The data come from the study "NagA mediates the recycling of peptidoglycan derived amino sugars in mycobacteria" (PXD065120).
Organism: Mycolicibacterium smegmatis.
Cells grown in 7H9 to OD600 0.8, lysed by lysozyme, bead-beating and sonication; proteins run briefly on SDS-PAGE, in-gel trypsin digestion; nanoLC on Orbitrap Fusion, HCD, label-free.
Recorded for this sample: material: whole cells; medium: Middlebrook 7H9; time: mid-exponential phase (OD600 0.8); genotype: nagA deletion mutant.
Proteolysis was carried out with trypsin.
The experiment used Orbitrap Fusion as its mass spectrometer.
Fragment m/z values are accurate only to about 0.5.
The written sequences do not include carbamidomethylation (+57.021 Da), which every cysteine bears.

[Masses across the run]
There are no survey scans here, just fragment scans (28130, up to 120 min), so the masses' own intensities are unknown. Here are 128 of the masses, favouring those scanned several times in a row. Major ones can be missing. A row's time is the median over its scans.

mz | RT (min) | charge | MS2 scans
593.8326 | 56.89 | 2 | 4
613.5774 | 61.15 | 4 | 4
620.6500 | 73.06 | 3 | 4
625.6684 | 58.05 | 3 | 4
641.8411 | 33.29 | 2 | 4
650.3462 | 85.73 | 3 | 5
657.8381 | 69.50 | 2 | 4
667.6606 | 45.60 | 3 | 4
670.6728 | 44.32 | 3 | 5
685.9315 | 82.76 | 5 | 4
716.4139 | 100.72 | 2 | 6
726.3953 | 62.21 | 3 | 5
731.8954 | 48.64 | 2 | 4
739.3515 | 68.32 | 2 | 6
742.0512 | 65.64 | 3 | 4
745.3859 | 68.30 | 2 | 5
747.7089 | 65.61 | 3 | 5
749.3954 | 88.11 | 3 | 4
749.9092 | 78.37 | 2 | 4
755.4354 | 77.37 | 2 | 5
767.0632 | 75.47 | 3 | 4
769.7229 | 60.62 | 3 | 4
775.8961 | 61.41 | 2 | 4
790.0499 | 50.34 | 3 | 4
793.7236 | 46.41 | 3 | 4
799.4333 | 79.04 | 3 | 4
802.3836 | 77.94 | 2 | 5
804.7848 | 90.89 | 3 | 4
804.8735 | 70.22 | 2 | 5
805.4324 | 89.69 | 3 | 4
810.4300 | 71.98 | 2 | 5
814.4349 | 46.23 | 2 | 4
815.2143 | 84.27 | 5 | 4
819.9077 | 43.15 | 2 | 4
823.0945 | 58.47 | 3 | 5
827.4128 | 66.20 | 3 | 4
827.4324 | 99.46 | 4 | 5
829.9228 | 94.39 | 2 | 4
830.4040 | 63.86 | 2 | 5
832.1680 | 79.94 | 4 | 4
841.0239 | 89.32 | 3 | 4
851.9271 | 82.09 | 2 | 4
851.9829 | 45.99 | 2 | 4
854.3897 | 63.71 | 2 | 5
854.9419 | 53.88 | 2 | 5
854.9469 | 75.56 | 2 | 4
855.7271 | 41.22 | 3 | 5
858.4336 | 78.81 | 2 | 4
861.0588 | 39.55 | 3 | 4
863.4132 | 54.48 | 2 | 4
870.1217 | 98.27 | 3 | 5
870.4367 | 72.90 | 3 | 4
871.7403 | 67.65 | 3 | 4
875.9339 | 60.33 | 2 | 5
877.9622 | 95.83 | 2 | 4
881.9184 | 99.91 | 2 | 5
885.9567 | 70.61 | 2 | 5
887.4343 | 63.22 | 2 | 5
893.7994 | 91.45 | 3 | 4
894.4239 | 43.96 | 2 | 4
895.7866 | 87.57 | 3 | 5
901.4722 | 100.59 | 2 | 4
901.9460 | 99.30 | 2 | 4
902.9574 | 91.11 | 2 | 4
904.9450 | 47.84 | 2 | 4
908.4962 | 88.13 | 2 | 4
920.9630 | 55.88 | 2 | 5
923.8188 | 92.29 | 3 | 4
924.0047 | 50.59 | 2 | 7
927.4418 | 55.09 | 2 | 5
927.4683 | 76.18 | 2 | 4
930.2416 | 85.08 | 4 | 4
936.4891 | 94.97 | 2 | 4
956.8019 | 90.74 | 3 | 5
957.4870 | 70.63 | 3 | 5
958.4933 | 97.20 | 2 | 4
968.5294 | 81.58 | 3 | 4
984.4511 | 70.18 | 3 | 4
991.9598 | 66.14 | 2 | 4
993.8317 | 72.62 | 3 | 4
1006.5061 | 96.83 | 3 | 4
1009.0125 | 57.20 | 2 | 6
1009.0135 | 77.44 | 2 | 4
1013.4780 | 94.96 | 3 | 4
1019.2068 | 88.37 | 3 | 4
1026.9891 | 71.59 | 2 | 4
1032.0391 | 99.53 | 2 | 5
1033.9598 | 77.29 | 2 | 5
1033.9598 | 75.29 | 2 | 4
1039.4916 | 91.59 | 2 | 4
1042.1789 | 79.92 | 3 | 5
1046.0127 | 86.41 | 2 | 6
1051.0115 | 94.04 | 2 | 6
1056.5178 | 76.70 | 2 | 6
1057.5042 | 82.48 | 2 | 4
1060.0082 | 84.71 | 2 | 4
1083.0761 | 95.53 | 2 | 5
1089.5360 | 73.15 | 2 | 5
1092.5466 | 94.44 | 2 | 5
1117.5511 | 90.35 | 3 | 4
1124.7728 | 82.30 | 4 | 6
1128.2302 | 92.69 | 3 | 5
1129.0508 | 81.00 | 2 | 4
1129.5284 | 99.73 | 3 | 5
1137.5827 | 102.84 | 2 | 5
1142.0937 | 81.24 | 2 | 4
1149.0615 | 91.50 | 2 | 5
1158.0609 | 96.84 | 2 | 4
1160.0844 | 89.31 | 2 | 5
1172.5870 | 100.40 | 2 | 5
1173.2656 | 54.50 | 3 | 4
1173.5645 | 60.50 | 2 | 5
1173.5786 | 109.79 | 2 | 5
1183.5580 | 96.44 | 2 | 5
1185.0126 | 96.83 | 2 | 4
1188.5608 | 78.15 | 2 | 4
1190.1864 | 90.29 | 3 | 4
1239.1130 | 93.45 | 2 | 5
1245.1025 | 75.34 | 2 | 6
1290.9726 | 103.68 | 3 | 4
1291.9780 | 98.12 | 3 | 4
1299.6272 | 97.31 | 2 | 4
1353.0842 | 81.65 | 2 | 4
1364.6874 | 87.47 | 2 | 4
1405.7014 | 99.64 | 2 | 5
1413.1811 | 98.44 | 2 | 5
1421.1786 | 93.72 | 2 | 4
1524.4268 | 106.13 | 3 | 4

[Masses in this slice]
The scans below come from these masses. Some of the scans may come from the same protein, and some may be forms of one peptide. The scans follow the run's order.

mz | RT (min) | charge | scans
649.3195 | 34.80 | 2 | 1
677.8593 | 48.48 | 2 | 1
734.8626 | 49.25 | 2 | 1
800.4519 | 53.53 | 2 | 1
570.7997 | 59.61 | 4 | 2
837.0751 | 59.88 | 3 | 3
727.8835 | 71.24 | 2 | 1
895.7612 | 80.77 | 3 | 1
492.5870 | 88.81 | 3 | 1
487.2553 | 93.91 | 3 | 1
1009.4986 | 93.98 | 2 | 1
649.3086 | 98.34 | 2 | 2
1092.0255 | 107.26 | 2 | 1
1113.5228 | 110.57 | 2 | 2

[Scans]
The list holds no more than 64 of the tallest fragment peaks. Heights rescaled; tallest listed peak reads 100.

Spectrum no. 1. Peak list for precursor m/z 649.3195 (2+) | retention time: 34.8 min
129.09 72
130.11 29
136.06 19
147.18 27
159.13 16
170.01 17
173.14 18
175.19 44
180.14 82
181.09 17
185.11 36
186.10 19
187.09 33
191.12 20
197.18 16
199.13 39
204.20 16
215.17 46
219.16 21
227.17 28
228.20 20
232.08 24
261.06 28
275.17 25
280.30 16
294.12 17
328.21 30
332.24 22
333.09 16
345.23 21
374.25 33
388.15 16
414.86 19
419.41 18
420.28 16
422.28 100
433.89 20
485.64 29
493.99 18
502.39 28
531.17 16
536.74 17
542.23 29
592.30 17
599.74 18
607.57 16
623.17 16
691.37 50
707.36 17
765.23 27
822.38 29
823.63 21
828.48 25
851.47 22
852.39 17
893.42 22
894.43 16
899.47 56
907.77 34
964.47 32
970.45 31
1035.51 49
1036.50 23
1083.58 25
Peptide call: DVLAAHCADLGR
Probability: 0.99
Source protein: Luciferase-like protein (MSMEI_6285, I7GFT1)
Ions assigned:
129.09 72 ?
130.11 29 ?
136.06 19 ?
147.18 27 ?
159.13 16 ?
170.01 17 ?
173.14 18 ?
175.19 44 y1
180.14 82 ?
181.09 17 ?
185.11 36 ?
186.10 19 ?
187.09 33 a2
191.12 20 ?
197.18 16 b2-18
199.13 39 ?
204.20 16 ?
215.17 46 b2
219.16 21 ?
227.17 28 ?
228.20 20 ?
232.08 24 y2
261.06 28 ?
275.17 25 ?
280.30 16 ?
294.12 17 ?
328.21 30 b3
332.24 22 ?
333.09 16 ?
345.23 21 y3
374.25 33 ?
388.15 16 ?
414.86 19 y7^2+
419.41 18 ?
420.28 16 ?
422.28 100 ?
433.89 20 ?
485.64 29 ?
493.99 18 ?
502.39 28 ?
531.17 16 ?
536.74 17 ?
542.23 29 ?
592.30 17 ?
599.74 18 ?
607.57 16 ?
623.17 16 ?
691.37 50 y6
707.36 17 ?
765.23 27 ?
822.38 29 ?
823.63 21 ?
828.48 25 y7
851.47 22 ?
852.39 17 ?
893.42 22 ?
894.43 16 ?
899.47 56 y8
907.77 34 ?
964.47 32 ?
970.45 31 y9
1035.51 49 ?
1036.50 23 ?
1083.58 25 y10

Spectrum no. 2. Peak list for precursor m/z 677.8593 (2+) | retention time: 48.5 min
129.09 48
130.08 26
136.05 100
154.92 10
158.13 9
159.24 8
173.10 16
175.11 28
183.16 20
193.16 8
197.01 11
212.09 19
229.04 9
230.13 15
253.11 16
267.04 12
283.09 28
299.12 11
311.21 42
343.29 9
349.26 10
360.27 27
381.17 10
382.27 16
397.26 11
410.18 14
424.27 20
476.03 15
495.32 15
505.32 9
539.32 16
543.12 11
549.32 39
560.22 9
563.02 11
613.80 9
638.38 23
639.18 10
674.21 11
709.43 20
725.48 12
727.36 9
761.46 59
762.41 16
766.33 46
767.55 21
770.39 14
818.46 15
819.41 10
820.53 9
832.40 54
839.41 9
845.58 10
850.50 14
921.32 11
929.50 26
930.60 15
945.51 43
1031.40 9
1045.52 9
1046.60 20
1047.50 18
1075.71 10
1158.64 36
Peptide call: VPGGVIAPDYGPGR
Probability: 0.99
Source protein: asparaginase (ansA, I7FDG6)
Ions assigned:
129.09 48 ?
130.08 26 ?
136.05 100 immonium Y
154.92 10 ?
158.13 9 y1-17
159.24 8 ?
173.10 16 ?
175.11 28 y1
183.16 20 ?
193.16 8 ?
197.01 11 b2
212.09 19 ?
229.04 9 ?
230.13 15 ?
253.11 16 ?
267.04 12 ?
283.09 28 ?
299.12 11 ?
311.21 42 b4
343.29 9 ?
349.26 10 ?
360.27 27 ?
381.17 10 y7^2+
382.27 16 a5
397.26 11 ?
410.18 14 b5
424.27 20 ?
476.03 15 ?
495.32 15 a6
505.32 9 b6-18
539.32 16 ?
543.12 11 ?
549.32 39 y5
560.22 9 ?
563.02 11 ?
613.80 9 ?
638.38 23 ?
639.18 10 ?
674.21 11 ?
709.43 20 ?
725.48 12 ?
727.36 9 ?
761.46 59 y7
762.41 16 y7 iso1
766.33 46 ?
767.55 21 ?
770.39 14 ?
818.46 15 ?
819.41 10 ?
820.53 9 ?
832.40 54 y8
839.41 9 ?
845.58 10 ?
850.50 14 ?
921.32 11 ?
929.50 26 ?
930.60 15 ?
945.51 43 y9
1031.40 9 ?
1045.52 9 ?
1046.60 20 ?
1047.50 18 ?
1075.71 10 ?
1158.64 36 y12

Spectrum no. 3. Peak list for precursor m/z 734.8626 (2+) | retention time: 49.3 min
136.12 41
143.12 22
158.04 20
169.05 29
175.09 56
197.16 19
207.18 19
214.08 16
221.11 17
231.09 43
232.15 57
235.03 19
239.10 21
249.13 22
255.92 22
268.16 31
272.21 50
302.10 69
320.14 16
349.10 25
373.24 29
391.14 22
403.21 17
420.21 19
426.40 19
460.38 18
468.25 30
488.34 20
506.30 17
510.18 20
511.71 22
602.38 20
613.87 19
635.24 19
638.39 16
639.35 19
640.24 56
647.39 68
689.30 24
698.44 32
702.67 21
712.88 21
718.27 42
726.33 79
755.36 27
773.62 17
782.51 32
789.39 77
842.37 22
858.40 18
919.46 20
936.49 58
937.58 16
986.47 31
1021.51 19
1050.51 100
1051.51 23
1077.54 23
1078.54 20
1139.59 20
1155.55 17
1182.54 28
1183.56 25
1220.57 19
Peptide call: FTAVNFAAGSEQAR
Probability: 0.99
Source protein: asparagine synthase (glutamine-hydrolyzing) (asnB, A0R058)
Ions assigned:
136.12 41 ?
143.12 22 ?
158.04 20 ?
169.05 29 ?
175.09 56 y1
197.16 19 ?
207.18 19 ?
214.08 16 ?
221.11 17 a2
231.09 43 b2-18
232.15 57 ?
235.03 19 ?
239.10 21 ?
249.13 22 b2
255.92 22 ?
268.16 31 ?
272.21 50 ?
302.10 69 b3-18
320.14 16 b3
349.10 25 ?
373.24 29 ?
391.14 22 ?
403.21 17 ?
420.21 19 ?
426.40 19 ?
460.38 18 ?
468.25 30 ?
488.34 20 ?
506.30 17 ?
510.18 20 ?
511.71 22 ?
602.38 20 ?
613.87 19 ?
635.24 19 ?
638.39 16 ?
639.35 19 ?
640.24 56 ?
647.39 68 y6
689.30 24 ?
698.44 32 ?
702.67 21 ?
712.88 21 ?
718.27 42 y7
726.33 79 prec-18^2+
755.36 27 ?
773.62 17 ?
782.51 32 ?
789.39 77 y8
842.37 22 ?
858.40 18 ?
919.46 20 y9-17
936.49 58 y9
937.58 16 y9 iso1
986.47 31 ?
1021.51 19 ?
1050.51 100 y10
1051.51 23 y10 iso1
1077.54 23 b11-18
1078.54 20 ?
1139.59 20 ?
1155.55 17 ?
1182.54 28 ?
1183.56 25 ?
1220.57 19 y12

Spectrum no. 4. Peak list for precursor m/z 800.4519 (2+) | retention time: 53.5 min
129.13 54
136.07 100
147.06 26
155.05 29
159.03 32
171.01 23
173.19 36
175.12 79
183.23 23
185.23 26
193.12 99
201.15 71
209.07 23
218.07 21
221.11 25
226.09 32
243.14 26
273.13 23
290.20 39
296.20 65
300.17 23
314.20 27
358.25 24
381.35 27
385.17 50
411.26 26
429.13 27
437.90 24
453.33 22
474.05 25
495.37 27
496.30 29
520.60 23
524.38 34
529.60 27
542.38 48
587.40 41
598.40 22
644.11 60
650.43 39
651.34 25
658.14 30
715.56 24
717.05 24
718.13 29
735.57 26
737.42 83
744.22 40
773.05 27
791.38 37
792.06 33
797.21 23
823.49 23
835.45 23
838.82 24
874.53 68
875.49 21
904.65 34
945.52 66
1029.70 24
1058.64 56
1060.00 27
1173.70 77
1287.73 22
Peptide call: LSIIDIAHSHQPLR
Probability: 0.99
Source protein: asparagine synthase (glutamine-hydrolyzing) (asnB, A0R058)
Ions assigned:
129.13 54 ?
136.07 100 ?
147.06 26 ?
155.05 29 ?
159.03 32 ?
171.01 23 ?
173.19 36 a2
175.12 79 y1
183.23 23 b2-18
185.23 26 ?
193.12 99 ?
201.15 71 b2
209.07 23 ?
218.07 21 ?
221.11 25 ?
226.09 32 ?
243.14 26 ?
273.13 23 ?
290.20 39 ?
296.20 65 b3-18
300.17 23 ?
314.20 27 b3
358.25 24 ?
381.35 27 ?
385.17 50 y3
411.26 26 ?
429.13 27 ?
437.90 24 y7^2+
453.33 22 ?
474.05 25 ?
495.37 27 y4-18
496.30 29 y4-17
520.60 23 ?
524.38 34 b5-18
529.60 27 ?
542.38 48 b5
587.40 41 y10^2+
598.40 22 ?
644.11 60 y11^2+
650.43 39 y5
651.34 25 ?
658.14 30 ?
715.56 24 ?
717.05 24 ?
718.13 29 ?
735.57 26 ?
737.42 83 y6
744.22 40 y13^2+
773.05 27 ?
791.38 37 prec-18^2+
792.06 33 ?
797.21 23 ?
823.49 23 ?
835.45 23 ?
838.82 24 ?
874.53 68 y7
875.49 21 y7 iso1
904.65 34 ?
945.52 66 y8
1029.70 24 ?
1058.64 56 y9
1060.00 27 ?
1173.70 77 y10
1287.73 22 ?

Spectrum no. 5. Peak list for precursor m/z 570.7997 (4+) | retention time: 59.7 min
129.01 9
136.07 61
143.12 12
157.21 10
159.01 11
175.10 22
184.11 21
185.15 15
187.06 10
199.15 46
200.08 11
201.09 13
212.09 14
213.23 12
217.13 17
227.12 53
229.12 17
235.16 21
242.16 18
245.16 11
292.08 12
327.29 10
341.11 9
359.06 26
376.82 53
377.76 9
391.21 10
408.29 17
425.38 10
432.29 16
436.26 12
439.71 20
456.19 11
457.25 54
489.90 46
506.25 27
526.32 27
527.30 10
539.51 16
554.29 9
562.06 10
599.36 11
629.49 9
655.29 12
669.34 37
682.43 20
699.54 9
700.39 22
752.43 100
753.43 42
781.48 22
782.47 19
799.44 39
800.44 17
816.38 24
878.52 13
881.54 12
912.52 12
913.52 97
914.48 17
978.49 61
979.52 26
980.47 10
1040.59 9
Peptide call: AVQHYTVLQYVPEPETLHR
Probability: 0.99
Source protein: asparagine synthase (glutamine-hydrolyzing) (asnB, A0R058)
Ions assigned:
129.01 9 ?
136.07 61 immonium Y
143.12 12 a2
157.21 10 ?
159.01 11 ?
175.10 22 y1
184.11 21 ?
185.15 15 ?
187.06 10 ?
199.15 46 ?
200.08 11 ?
201.09 13 ?
212.09 14 ?
213.23 12 ?
217.13 17 ?
227.12 53 ?
229.12 17 ?
235.16 21 ?
242.16 18 ?
245.16 11 ?
292.08 12 ?
327.29 10 ?
341.11 9 ?
359.06 26 ?
376.82 53 y6^2+
377.76 9 ?
391.21 10 ?
408.29 17 y3-17 or a4
425.38 10 y3
432.29 16 ?
436.26 12 b4
439.71 20 ?
456.19 11 ?
457.25 54 ?
489.90 46 y8^2+
506.25 27 ?
526.32 27 y4
527.30 10 y4 iso1
539.51 16 y9^2+
554.29 9 ?
562.06 10 ?
599.36 11 b5
629.49 9 ?
655.29 12 y5
669.34 37 ?
682.43 20 ?
699.54 9 ?
700.39 22 b6 or b12^2+
752.43 100 y6
753.43 42 y6 iso1
781.48 22 ?
782.47 19 ?
799.44 39 b7
800.44 17 b7 iso1
816.38 24 ?
878.52 13 ?
881.54 12 y7
912.52 12 b8
913.52 97 ?
914.48 17 ?
978.49 61 y8
979.52 26 y8 iso1
980.47 10 ?
1040.59 9 b9

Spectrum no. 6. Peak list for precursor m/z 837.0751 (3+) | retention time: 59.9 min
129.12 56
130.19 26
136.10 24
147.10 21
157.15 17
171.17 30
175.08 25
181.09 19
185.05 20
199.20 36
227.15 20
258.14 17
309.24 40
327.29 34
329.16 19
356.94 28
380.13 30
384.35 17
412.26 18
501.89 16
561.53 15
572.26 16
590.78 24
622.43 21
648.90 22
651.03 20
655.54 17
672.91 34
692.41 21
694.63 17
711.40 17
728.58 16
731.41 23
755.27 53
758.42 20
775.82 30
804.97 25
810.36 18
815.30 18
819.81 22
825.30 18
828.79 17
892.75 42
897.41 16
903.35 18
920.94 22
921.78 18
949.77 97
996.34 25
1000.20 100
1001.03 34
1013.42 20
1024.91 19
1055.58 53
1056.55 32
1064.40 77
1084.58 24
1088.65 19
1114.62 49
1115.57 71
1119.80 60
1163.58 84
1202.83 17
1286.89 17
Peptide call: IAPTQTGGIYYTGPSEDWSRPGR
Probability: 0.99
Source protein: DUF885 domain-containing protein (MSMEI_2924, I7FKZ5)
Ions assigned:
129.12 56 ?
130.19 26 ?
136.10 24 immonium Y
147.10 21 ?
157.15 17 a2 or y1-18
171.17 30 ?
175.08 25 y1
181.09 19 ?
185.05 20 b2
199.20 36 ?
227.15 20 ?
258.14 17 ?
309.24 40 ?
327.29 34 ?
329.16 19 y3
356.94 28 ?
380.13 30 ?
384.35 17 ?
412.26 18 ?
501.89 16 y8^2+ or b10^2+
561.53 15 ?
572.26 16 y5
590.78 24 ?
622.43 21 y11^2+
648.90 22 ?
651.03 20 ?
655.54 17 ?
672.91 34 y12^2+
692.41 21 ?
694.63 17 ?
711.40 17 ?
728.58 16 ?
731.41 23 ?
755.27 53 ?
758.42 20 y6
775.82 30 y21^3+
804.97 25 ?
810.36 18 ?
815.30 18 ?
819.81 22 ?
825.30 18 ?
828.79 17 ?
892.75 42 y15^2+
897.41 16 ?
903.35 18 ?
920.94 22 y16^2+
921.78 18 ?
949.77 97 y17^2+
996.34 25 ?
1000.20 100 y18^2+
1001.03 34 ?
1013.42 20 b19^2+
1024.91 19 ?
1055.58 53 ?
1056.55 32 ?
1064.40 77 y19^2+
1084.58 24 ?
1088.65 19 ?
1114.62 49 y20^2+
1115.57 71 ?
1119.80 60 ?
1163.58 84 ?
1202.83 17 ?
1286.89 17 ?

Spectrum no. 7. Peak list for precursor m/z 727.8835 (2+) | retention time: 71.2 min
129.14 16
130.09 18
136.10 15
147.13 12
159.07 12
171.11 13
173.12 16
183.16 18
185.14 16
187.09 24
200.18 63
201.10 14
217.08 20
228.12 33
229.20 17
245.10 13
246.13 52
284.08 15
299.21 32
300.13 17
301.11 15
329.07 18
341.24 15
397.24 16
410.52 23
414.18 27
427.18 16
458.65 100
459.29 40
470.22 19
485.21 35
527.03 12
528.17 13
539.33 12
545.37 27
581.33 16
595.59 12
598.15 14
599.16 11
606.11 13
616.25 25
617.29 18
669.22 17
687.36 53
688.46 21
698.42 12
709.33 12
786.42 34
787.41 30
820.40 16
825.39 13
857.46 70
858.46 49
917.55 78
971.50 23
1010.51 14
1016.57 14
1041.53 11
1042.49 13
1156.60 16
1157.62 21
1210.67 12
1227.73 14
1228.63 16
Peptide call: NLADAIAVAASPDAR
Probability: 0.99
Source protein: asparaginase (ansA, I7FDG6)
Ions assigned:
129.14 16 ?
130.09 18 ?
136.10 15 ?
147.13 12 ?
159.07 12 ?
171.11 13 ?
173.12 16 ?
183.16 18 ?
185.14 16 ?
187.09 24 ?
200.18 63 a2
201.10 14 ?
217.08 20 ?
228.12 33 b2
229.20 17 ?
245.10 13 ?
246.13 52 y2
284.08 15 ?
299.21 32 b3
300.13 17 ?
301.11 15 ?
329.07 18 ?
341.24 15 ?
397.24 16 b4-17
410.52 23 ?
414.18 27 b4
427.18 16 ?
458.65 100 ?
459.29 40 ?
470.22 19 ?
485.21 35 b5
527.03 12 ?
528.17 13 ?
539.33 12 ?
545.37 27 y5
581.33 16 b6-17
595.59 12 ?
598.15 14 ?
599.16 11 ?
606.11 13 ?
616.25 25 y6
617.29 18 ?
669.22 17 ?
687.36 53 y7
688.46 21 y7 iso1
698.42 12 ?
709.33 12 ?
786.42 34 y8
787.41 30 ?
820.40 16 ?
825.39 13 ?
857.46 70 y9
858.46 49 y9 iso1
917.55 78 ?
971.50 23 ?
1010.51 14 ?
1016.57 14 ?
1041.53 11 y11
1042.49 13 ?
1156.60 16 y12
1157.62 21 ?
1210.67 12 ?
1227.73 14 y13
1228.63 16 ?

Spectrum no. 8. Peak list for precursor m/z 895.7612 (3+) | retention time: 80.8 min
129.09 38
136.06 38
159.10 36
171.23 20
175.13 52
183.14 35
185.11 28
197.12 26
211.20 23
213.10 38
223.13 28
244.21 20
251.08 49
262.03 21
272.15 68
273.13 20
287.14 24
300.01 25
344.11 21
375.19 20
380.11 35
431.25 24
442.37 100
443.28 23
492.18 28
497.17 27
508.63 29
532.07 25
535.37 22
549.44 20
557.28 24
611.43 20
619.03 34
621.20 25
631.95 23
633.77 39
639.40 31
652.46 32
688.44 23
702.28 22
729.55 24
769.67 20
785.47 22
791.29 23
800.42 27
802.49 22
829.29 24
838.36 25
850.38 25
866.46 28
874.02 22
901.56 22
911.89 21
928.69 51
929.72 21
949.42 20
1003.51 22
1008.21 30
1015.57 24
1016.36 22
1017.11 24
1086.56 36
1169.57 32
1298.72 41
Peptide call: QEWTHTDVTAPVYAASQGWDPVAR
Probability: 0.90
Source protein: asparagine synthase (glutamine-hydrolyzing) (asnB, A0R058)
Ions assigned:
129.09 38 ?
136.06 38 immonium Y
159.10 36 immonium W
171.23 20 ?
175.13 52 y1
183.14 35 ?
185.11 28 ?
197.12 26 ?
211.20 23 ?
213.10 38 ?
223.13 28 ?
244.21 20 ?
251.08 49 ?
262.03 21 ?
272.15 68 ?
273.13 20 ?
287.14 24 ?
300.01 25 ?
344.11 21 ?
375.19 20 ?
380.11 35 ?
431.25 24 ?
442.37 100 y4
443.28 23 y4 iso1
492.18 28 ?
497.17 27 ?
508.63 29 ?
532.07 25 ?
535.37 22 ?
549.44 20 ?
557.28 24 y5
611.43 20 ?
619.03 34 ?
621.20 25 ?
631.95 23 ?
633.77 39 b11^2+
639.40 31 ?
652.46 32 ?
688.44 23 ?
702.28 22 ?
729.55 24 ?
769.67 20 ?
785.47 22 y15-18^2+
791.29 23 ?
800.42 27 y7
802.49 22 ?
829.29 24 ?
838.36 25 ?
850.38 25 ?
866.46 28 ?
874.02 22 ?
901.56 22 ?
911.89 21 ?
928.69 51 y8
929.72 21 y8 iso1
949.42 20 ?
1003.51 22 ?
1008.21 30 ?
1015.57 24 y9
1016.36 22 ?
1017.11 24 ?
1086.56 36 y10
1169.57 32 b10
1298.72 41 ?

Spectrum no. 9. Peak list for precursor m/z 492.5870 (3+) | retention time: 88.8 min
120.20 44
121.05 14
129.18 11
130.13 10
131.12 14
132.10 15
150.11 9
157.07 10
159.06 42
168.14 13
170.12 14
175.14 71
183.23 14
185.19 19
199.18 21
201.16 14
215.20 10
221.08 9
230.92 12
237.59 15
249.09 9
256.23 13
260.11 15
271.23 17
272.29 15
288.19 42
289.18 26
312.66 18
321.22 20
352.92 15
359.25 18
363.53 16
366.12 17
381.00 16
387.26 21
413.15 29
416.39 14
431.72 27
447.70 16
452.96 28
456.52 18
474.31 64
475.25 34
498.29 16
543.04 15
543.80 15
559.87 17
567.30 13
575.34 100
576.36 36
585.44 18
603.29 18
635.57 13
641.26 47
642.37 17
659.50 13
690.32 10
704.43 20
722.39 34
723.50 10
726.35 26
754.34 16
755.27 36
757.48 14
Peptide call: M(ox)QHIDLFTWLR
Probability: 0.98
Source protein: asparagine synthase (glutamine-hydrolyzing) (asnB, A0R058)
Ions assigned:
120.20 44 immonium F
121.05 14 ?
129.18 11 ?
130.13 10 ?
131.12 14 ?
132.10 15 ?
150.11 9 ?
157.07 10 y1-18
159.06 42 immonium W
168.14 13 ?
170.12 14 ?
175.14 71 y1
183.23 14 ?
185.19 19 ?
199.18 21 ?
201.16 14 ?
215.20 10 ?
221.08 9 ?
230.92 12 ?
237.59 15 ?
249.09 9 ?
256.23 13 ?
260.11 15 ?
271.23 17 ?
272.29 15 ?
288.19 42 y2
289.18 26 ?
312.66 18 ?
321.22 20 b5^2+
352.92 15 ?
359.25 18 ?
363.53 16 ?
366.12 17 ?
381.00 16 ?
387.26 21 ?
413.15 29 b3
416.39 14 ?
431.72 27 ?
447.70 16 ?
452.96 28 ?
456.52 18 ?
474.31 64 y3
475.25 34 ?
498.29 16 a4
543.04 15 ?
543.80 15 ?
559.87 17 ?
567.30 13 ?
575.34 100 y4
576.36 36 y4 iso1
585.44 18 ?
603.29 18 ?
635.57 13 ?
641.26 47 b5
642.37 17 b5 iso1
659.50 13 ?
690.32 10 ?
704.43 20 ?
722.39 34 y5
723.50 10 y5 iso1
726.35 26 ?
754.34 16 b6
755.27 36 ?
757.48 14 ?

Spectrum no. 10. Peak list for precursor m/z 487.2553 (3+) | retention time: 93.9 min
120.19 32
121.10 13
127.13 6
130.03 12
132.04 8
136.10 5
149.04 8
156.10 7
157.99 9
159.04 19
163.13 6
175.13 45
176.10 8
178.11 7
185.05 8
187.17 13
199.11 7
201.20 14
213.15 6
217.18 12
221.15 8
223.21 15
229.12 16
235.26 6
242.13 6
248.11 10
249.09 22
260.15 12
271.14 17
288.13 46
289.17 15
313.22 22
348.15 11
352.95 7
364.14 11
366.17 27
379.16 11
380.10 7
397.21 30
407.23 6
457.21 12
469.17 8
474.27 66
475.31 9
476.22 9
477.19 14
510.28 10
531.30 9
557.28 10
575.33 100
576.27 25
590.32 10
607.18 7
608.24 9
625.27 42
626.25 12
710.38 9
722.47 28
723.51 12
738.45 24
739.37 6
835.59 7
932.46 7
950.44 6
Against scan 9, the neutral mass is about 16.00 Da lighter. Recurring here: that scan's y1, y2, y3, y4 and y5. Shifted by that mass, divided by the ion's charge: that scan's b3 to 397.21, b5 to 625.27, b5^2+ to 313.22, b6 to 738.45.
Peptide call: MQHIDLFTWLR
Probability: 0.99
Source protein: asparagine synthase (glutamine-hydrolyzing) (asnB, A0R058)
Ions assigned:
120.19 32 immonium F
121.10 13 ?
127.13 6 ?
130.03 12 ?
132.04 8 ?
136.10 5 ?
149.04 8 ?
156.10 7 ?
157.99 9 ?
159.04 19 immonium W
163.13 6 ?
175.13 45 y1
176.10 8 ?
178.11 7 ?
185.05 8 ?
187.17 13 ?
199.11 7 b3^2+
201.20 14 ?
213.15 6 ?
217.18 12 ?
221.15 8 ?
223.21 15 ?
229.12 16 ?
235.26 6 ?
242.13 6 b2-18
248.11 10 ?
249.09 22 ?
260.15 12 b2
271.14 17 ?
288.13 46 y2
289.17 15 ?
313.22 22 b5^2+
348.15 11 ?
352.95 7 ?
364.14 11 ?
366.17 27 ?
379.16 11 b3-18
380.10 7 ?
397.21 30 b3
407.23 6 ?
457.21 12 ?
469.17 8 ?
474.27 66 y3
475.31 9 y3 iso1
476.22 9 ?
477.19 14 ?
510.28 10 b4
531.30 9 ?
557.28 10 ?
575.33 100 y4
576.27 25 y4 iso1
590.32 10 ?
607.18 7 ?
608.24 9 ?
625.27 42 b5
626.25 12 b5 iso1
710.38 9 ?
722.47 28 y5
723.51 12 y5 iso1
738.45 24 b6
739.37 6 b6 iso1
835.59 7 y6
932.46 7 y7-18
950.44 6 y7

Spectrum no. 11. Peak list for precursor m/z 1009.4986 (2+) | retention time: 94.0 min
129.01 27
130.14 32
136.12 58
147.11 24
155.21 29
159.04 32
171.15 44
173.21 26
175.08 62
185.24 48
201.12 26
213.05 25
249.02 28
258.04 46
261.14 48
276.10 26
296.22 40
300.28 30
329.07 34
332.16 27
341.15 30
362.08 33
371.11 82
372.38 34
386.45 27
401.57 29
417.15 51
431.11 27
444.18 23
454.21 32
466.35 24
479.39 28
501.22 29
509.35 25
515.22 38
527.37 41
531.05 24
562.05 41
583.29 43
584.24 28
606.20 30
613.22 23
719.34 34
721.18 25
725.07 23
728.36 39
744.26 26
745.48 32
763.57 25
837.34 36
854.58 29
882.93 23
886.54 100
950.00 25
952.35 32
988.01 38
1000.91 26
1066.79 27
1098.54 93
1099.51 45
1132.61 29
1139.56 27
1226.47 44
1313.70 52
Peptide call: LFVDMVSGAPDSAPVDELR
Probability: 0.99
Source protein: DUF885 domain-containing protein (MSMEI_2924, I7FKZ5)
Ions assigned:
129.01 27 ?
130.14 32 ?
136.12 58 ?
147.11 24 ?
155.21 29 ?
159.04 32 ?
171.15 44 ?
173.21 26 ?
175.08 62 y1
185.24 48 ?
201.12 26 ?
213.05 25 ?
249.02 28 ?
258.04 46 ?
261.14 48 b2
276.10 26 ?
296.22 40 ?
300.28 30 ?
329.07 34 ?
332.16 27 a3
341.15 30 ?
362.08 33 ?
371.11 82 ?
372.38 34 ?
386.45 27 ?
401.57 29 ?
417.15 51 y3
431.11 27 ?
444.18 23 ?
454.21 32 ?
466.35 24 ?
479.39 28 ?
501.22 29 y9^2+
509.35 25 ?
515.22 38 ?
527.37 41 ?
531.05 24 ?
562.05 41 ?
583.29 43 ?
584.24 28 ?
606.20 30 b5
613.22 23 y5-18
719.34 34 ?
721.18 25 ?
725.07 23 ?
728.36 39 y6
744.26 26 ?
745.48 32 ?
763.57 25 y15-18^2+
837.34 36 ?
854.58 29 ?
882.93 23 ?
886.54 100 y8
950.00 25 ?
952.35 32 ?
988.01 38 ?
1000.91 26 ?
1066.79 27 ?
1098.54 93 y10
1099.51 45 y10 iso1
1132.61 29 b11
1139.56 27 ?
1226.47 44 y12
1313.70 52 y13

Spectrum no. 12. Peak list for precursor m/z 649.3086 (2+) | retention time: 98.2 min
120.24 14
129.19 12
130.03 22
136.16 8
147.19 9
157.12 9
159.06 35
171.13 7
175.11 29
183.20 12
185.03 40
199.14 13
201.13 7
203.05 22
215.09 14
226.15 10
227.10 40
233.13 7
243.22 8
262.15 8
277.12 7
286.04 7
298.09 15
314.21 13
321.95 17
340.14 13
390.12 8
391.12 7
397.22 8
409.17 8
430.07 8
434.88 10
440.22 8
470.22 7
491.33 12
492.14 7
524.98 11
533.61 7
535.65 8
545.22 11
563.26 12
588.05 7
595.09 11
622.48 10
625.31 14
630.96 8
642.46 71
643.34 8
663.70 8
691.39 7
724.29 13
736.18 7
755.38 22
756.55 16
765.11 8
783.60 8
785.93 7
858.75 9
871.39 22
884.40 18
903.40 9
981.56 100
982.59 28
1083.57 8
Peptide call: SPEIFEWFDK
Probability: 0.99
Source protein: FadD16 (MSMEI_3484, I7G345)
Ions assigned:
120.24 14 immonium F
129.19 12 y1-18
130.03 22 y1-17
136.16 8 ?
147.19 9 y1
157.12 9 a2
159.06 35 immonium W
171.13 7 ?
175.11 29 ?
183.20 12 ?
185.03 40 b2
199.14 13 ?
201.13 7 ?
203.05 22 ?
215.09 14 ?
226.15 10 ?
227.10 40 ?
233.13 7 ?
243.22 8 ?
262.15 8 y2
277.12 7 ?
286.04 7 a3
298.09 15 ?
314.21 13 b3
321.95 17 ?
340.14 13 ?
390.12 8 ?
391.12 7 ?
397.22 8 ?
409.17 8 ?
430.07 8 ?
434.88 10 ?
440.22 8 ?
470.22 7 ?
491.33 12 ?
492.14 7 ?
524.98 11 ?
533.61 7 ?
535.65 8 ?
545.22 11 ?
563.26 12 ?
588.05 7 ?
595.09 11 y4
622.48 10 ?
625.31 14 ?
630.96 8 ?
642.46 71 ?
643.34 8 ?
663.70 8 ?
691.39 7 ?
724.29 13 y5
736.18 7 ?
755.38 22 ?
756.55 16 ?
765.11 8 ?
783.60 8 ?
785.93 7 ?
858.75 9 ?
871.39 22 y6
884.40 18 ?
903.40 9 ?
981.56 100 ?
982.59 28 ?
1083.57 8 ?

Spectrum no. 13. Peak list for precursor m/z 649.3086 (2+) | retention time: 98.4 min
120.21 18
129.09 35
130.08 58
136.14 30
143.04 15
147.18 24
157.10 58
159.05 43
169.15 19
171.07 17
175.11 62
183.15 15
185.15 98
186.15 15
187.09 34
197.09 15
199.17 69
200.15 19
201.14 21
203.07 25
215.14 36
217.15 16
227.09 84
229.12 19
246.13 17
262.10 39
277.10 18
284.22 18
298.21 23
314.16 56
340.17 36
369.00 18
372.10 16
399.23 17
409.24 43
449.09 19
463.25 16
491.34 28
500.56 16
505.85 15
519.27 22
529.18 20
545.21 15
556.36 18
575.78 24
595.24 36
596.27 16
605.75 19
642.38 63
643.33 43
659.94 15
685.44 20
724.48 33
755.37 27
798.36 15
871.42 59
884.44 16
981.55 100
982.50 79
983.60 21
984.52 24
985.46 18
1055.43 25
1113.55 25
The same precursor as scan 12 and at about the same time. Recurring here: scan 12's b2, b3, y1, y2, y4, y5 and y6.
Peptide call: SPEIFEWFDK
Probability: 0.99
Source protein: FadD16 (MSMEI_3484, I7G345)
Ions assigned:
120.21 18 immonium F
129.09 35 y1-18
130.08 58 ?
136.14 30 ?
143.04 15 ?
147.18 24 y1
157.10 58 a2
159.05 43 immonium W
169.15 19 ?
171.07 17 ?
175.11 62 ?
183.15 15 ?
185.15 98 b2
186.15 15 ?
187.09 34 ?
197.09 15 ?
199.17 69 ?
200.15 19 ?
201.14 21 ?
203.07 25 ?
215.14 36 ?
217.15 16 ?
227.09 84 ?
229.12 19 ?
246.13 17 ?
262.10 39 y2
277.10 18 ?
284.22 18 ?
298.21 23 ?
314.16 56 b3
340.17 36 ?
369.00 18 ?
372.10 16 ?
399.23 17 a4
409.24 43 y3
449.09 19 ?
463.25 16 ?
491.34 28 ?
500.56 16 ?
505.85 15 ?
519.27 22 ?
529.18 20 ?
545.21 15 ?
556.36 18 b5-18
575.78 24 ?
595.24 36 y4
596.27 16 y4 iso1
605.75 19 y9^2+
642.38 63 ?
643.33 43 ?
659.94 15 ?
685.44 20 b6-18
724.48 33 y5
755.37 27 ?
798.36 15 ?
871.42 59 y6
884.44 16 ?
981.55 100 ?
982.50 79 ?
983.60 21 ?
984.52 24 y7
985.46 18 y7 iso1
1055.43 25 ?
1113.55 25 y8

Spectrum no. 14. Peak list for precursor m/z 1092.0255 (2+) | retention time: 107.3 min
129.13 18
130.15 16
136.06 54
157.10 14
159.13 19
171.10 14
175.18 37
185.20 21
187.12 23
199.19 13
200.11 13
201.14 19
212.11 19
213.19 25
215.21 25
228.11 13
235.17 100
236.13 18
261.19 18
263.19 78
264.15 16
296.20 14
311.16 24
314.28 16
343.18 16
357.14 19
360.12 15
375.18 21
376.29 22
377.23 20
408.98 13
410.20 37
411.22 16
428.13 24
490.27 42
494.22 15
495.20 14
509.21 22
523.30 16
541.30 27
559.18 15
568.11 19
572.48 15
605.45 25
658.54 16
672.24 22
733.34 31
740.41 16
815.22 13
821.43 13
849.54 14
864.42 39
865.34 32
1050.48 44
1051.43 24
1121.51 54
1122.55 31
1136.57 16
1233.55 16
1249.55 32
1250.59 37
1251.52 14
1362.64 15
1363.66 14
Peptide call: YVITGTDALQAWMQDLSDR
Probability: 0.99
Source protein: DUF885 domain-containing protein (MSMEI_2924, I7FKZ5)
Ions assigned:
129.13 18 ?
130.15 16 ?
136.06 54 ?
157.10 14 y1-18
159.13 19 immonium W
171.10 14 ?
175.18 37 y1
185.20 21 ?
187.12 23 ?
199.19 13 ?
200.11 13 ?
201.14 19 ?
212.11 19 ?
213.19 25 ?
215.21 25 ?
228.11 13 ?
235.17 100 a2
236.13 18 ?
261.19 18 ?
263.19 78 b2
264.15 16 ?
296.20 14 ?
311.16 24 ?
314.28 16 ?
343.18 16 ?
357.14 19 ?
360.12 15 y3-17
375.18 21 ?
376.29 22 b3
377.23 20 y3
408.98 13 ?
410.20 37 ?
411.22 16 ?
428.13 24 ?
490.27 42 y4
494.22 15 ?
495.20 14 ?
509.21 22 ?
523.30 16 ?
541.30 27 ?
559.18 15 ?
568.11 19 ?
572.48 15 ?
605.45 25 y5
658.54 16 ?
672.24 22 ?
733.34 31 y6
740.41 16 ?
815.22 13 ?
821.43 13 b8
849.54 14 ?
864.42 39 y7
865.34 32 ?
1050.48 44 y8
1051.43 24 y8 iso1
1121.51 54 y9
1122.55 31 y9 iso1
1136.57 16 ?
1233.55 16 ?
1249.55 32 y10
1250.59 37 ?
1251.52 14 ?
1362.64 15 y11
1363.66 14 y11 iso1

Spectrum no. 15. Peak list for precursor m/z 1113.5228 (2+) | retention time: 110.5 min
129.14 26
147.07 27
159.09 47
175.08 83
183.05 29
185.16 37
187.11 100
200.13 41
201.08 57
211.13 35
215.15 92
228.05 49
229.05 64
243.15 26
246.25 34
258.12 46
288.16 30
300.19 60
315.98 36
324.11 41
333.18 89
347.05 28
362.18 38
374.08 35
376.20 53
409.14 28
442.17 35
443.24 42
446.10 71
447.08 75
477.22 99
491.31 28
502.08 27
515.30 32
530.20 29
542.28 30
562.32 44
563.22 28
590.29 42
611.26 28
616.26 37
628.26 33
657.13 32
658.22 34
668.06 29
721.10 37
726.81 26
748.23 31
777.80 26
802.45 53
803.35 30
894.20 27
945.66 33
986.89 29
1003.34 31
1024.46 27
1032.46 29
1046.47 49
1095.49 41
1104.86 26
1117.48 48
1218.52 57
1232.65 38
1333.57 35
Peptide call: DVFDLMATDTAEDWAVISAR
Probability: 0.99
Source protein: DUF885 domain-containing protein (MSMEI_2924, I7FKZ5)
Ions assigned:
129.14 26 ?
147.07 27 ?
159.09 47 immonium W
175.08 83 y1
183.05 29 ?
185.16 37 ?
187.11 100 a2
200.13 41 ?
201.08 57 ?
211.13 35 ?
215.15 92 b2
228.05 49 ?
229.05 64 ?
243.15 26 ?
246.25 34 y2
258.12 46 ?
288.16 30 ?
300.19 60 ?
315.98 36 ?
324.11 41 ?
333.18 89 y3
347.05 28 ?
362.18 38 b3
374.08 35 ?
376.20 53 ?
409.14 28 ?
442.17 35 ?
443.24 42 ?
446.10 71 y4
447.08 75 ?
477.22 99 b4
491.31 28 ?
502.08 27 ?
515.30 32 ?
530.20 29 ?
542.28 30 ?
562.32 44 ?
563.22 28 ?
590.29 42 b5
611.26 28 ?
616.26 37 y6
628.26 33 ?
657.13 32 ?
658.22 34 ?
668.06 29 ?
721.10 37 ?
726.81 26 ?
748.23 31 ?
777.80 26 ?
802.45 53 y7
803.35 30 y7 iso1
894.20 27 ?
945.66 33 ?
986.89 29 ?
1003.34 31 ?
1024.46 27 ?
1032.46 29 ?
1046.47 49 y9
1095.49 41 ?
1104.86 26 ?
1117.48 48 y10
1218.52 57 y11
1232.65 38 ?
1333.57 35 y12

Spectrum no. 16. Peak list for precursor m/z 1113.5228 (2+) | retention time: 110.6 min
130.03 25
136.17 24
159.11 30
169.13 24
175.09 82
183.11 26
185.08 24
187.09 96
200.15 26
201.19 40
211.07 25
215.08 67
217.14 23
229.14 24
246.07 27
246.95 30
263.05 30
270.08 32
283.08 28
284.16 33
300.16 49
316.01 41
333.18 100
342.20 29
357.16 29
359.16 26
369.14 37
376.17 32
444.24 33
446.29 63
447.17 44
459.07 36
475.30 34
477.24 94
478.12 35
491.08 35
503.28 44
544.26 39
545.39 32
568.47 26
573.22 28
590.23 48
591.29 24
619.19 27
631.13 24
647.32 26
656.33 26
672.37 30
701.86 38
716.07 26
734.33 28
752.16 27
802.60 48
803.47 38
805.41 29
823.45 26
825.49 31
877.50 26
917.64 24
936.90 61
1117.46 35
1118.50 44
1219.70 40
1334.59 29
Same precursor as scan 15 and at about the same time. The peaks in common include scan 15's b4, b5, y1, y2, y3, y4, y7 and y10.
Peptide call: DVFDLMATDTAEDWAVISAR
Probability: 0.99
Source protein: DUF885 domain-containing protein (MSMEI_2924, I7FKZ5)
Ions assigned:
130.03 25 ?
136.17 24 ?
159.11 30 immonium W
169.13 24 ?
175.09 82 y1
183.11 26 ?
185.08 24 ?
187.09 96 a2
200.15 26 ?
201.19 40 ?
211.07 25 ?
215.08 67 b2
217.14 23 ?
229.14 24 y2-17
246.07 27 y2
246.95 30 ?
263.05 30 ?
270.08 32 ?
283.08 28 ?
284.16 33 ?
300.16 49 ?
316.01 41 ?
333.18 100 y3
342.20 29 ?
357.16 29 ?
359.16 26 ?
369.14 37 ?
376.17 32 ?
444.24 33 ?
446.29 63 y4
447.17 44 ?
459.07 36 ?
475.30 34 ?
477.24 94 b4
478.12 35 b4 iso1
491.08 35 ?
503.28 44 ?
544.26 39 ?
545.39 32 ?
568.47 26 ?
573.22 28 b5-17
590.23 48 b5
591.29 24 b5 iso1
619.19 27 ?
631.13 24 ?
647.32 26 ?
656.33 26 ?
672.37 30 ?
701.86 38 ?
716.07 26 ?
734.33 28 ?
752.16 27 ?
802.60 48 y7
803.47 38 ?
805.41 29 ?
823.45 26 ?
825.49 31 ?
877.50 26 ?
917.64 24 y8
936.90 61 ?
1117.46 35 y10
1118.50 44 ?
1219.70 40 ?
1334.59 29 ?

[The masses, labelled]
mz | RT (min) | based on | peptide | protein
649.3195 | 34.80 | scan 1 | DVLAAHCADLGR | Luciferase-like protein (I7GFT1)
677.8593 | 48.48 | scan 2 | VPGGVIAPDYGPGR | ansA
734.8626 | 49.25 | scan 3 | FTAVNFAAGSEQAR | asnB
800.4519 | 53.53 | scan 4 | LSIIDIAHSHQPLR | asnB
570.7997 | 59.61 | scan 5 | AVQHYTVLQYVPEPETLHR | asnB
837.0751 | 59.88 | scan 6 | IAPTQTGGIYYTGPSEDWSRPGR | DUF885 domain-containing protein (I7FKZ5)
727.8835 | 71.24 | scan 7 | NLADAIAVAASPDAR | ansA
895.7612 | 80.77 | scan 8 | QEWTHTDVTAPVYAASQGWDPVAR | asnB
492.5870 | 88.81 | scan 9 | M(ox)QHIDLFTWLR | asnB
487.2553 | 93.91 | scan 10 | MQHIDLFTWLR | asnB
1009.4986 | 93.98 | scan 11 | LFVDMVSGAPDSAPVDELR | DUF885 domain-containing protein (I7FKZ5)
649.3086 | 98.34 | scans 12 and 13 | SPEIFEWFDK | FadD16 (I7G345)
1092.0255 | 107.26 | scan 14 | YVITGTDALQAWMQDLSDR | DUF885 domain-containing protein (I7FKZ5)
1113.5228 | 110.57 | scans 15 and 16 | DVFDLMATDTAEDWAVISAR | DUF885 domain-containing protein (I7FKZ5)

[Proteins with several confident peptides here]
- Scans 2 and 7: 2 peptides of asparaginase (ansA, I7FDG6). These scans cover residues 130-144 and 267-280 of its 320 residues.
- Scans 3, 4, 5, 8, 9 and 10: 5 peptides of asparagine synthase (glutamine-hydrolyzing) (asnB, A0R058). These scans cover residues 68-81, 204-222, 251-264 and 471-505 of its 658 residues.
- Scans 6, 11, 14, 15 and 16: 4 peptides of DUF885 domain-containing protein (MSMEI_2924, I7FKZ5). These scans cover residues 123-142, 185-203, 297-315 and 338-360 of its 554 residues.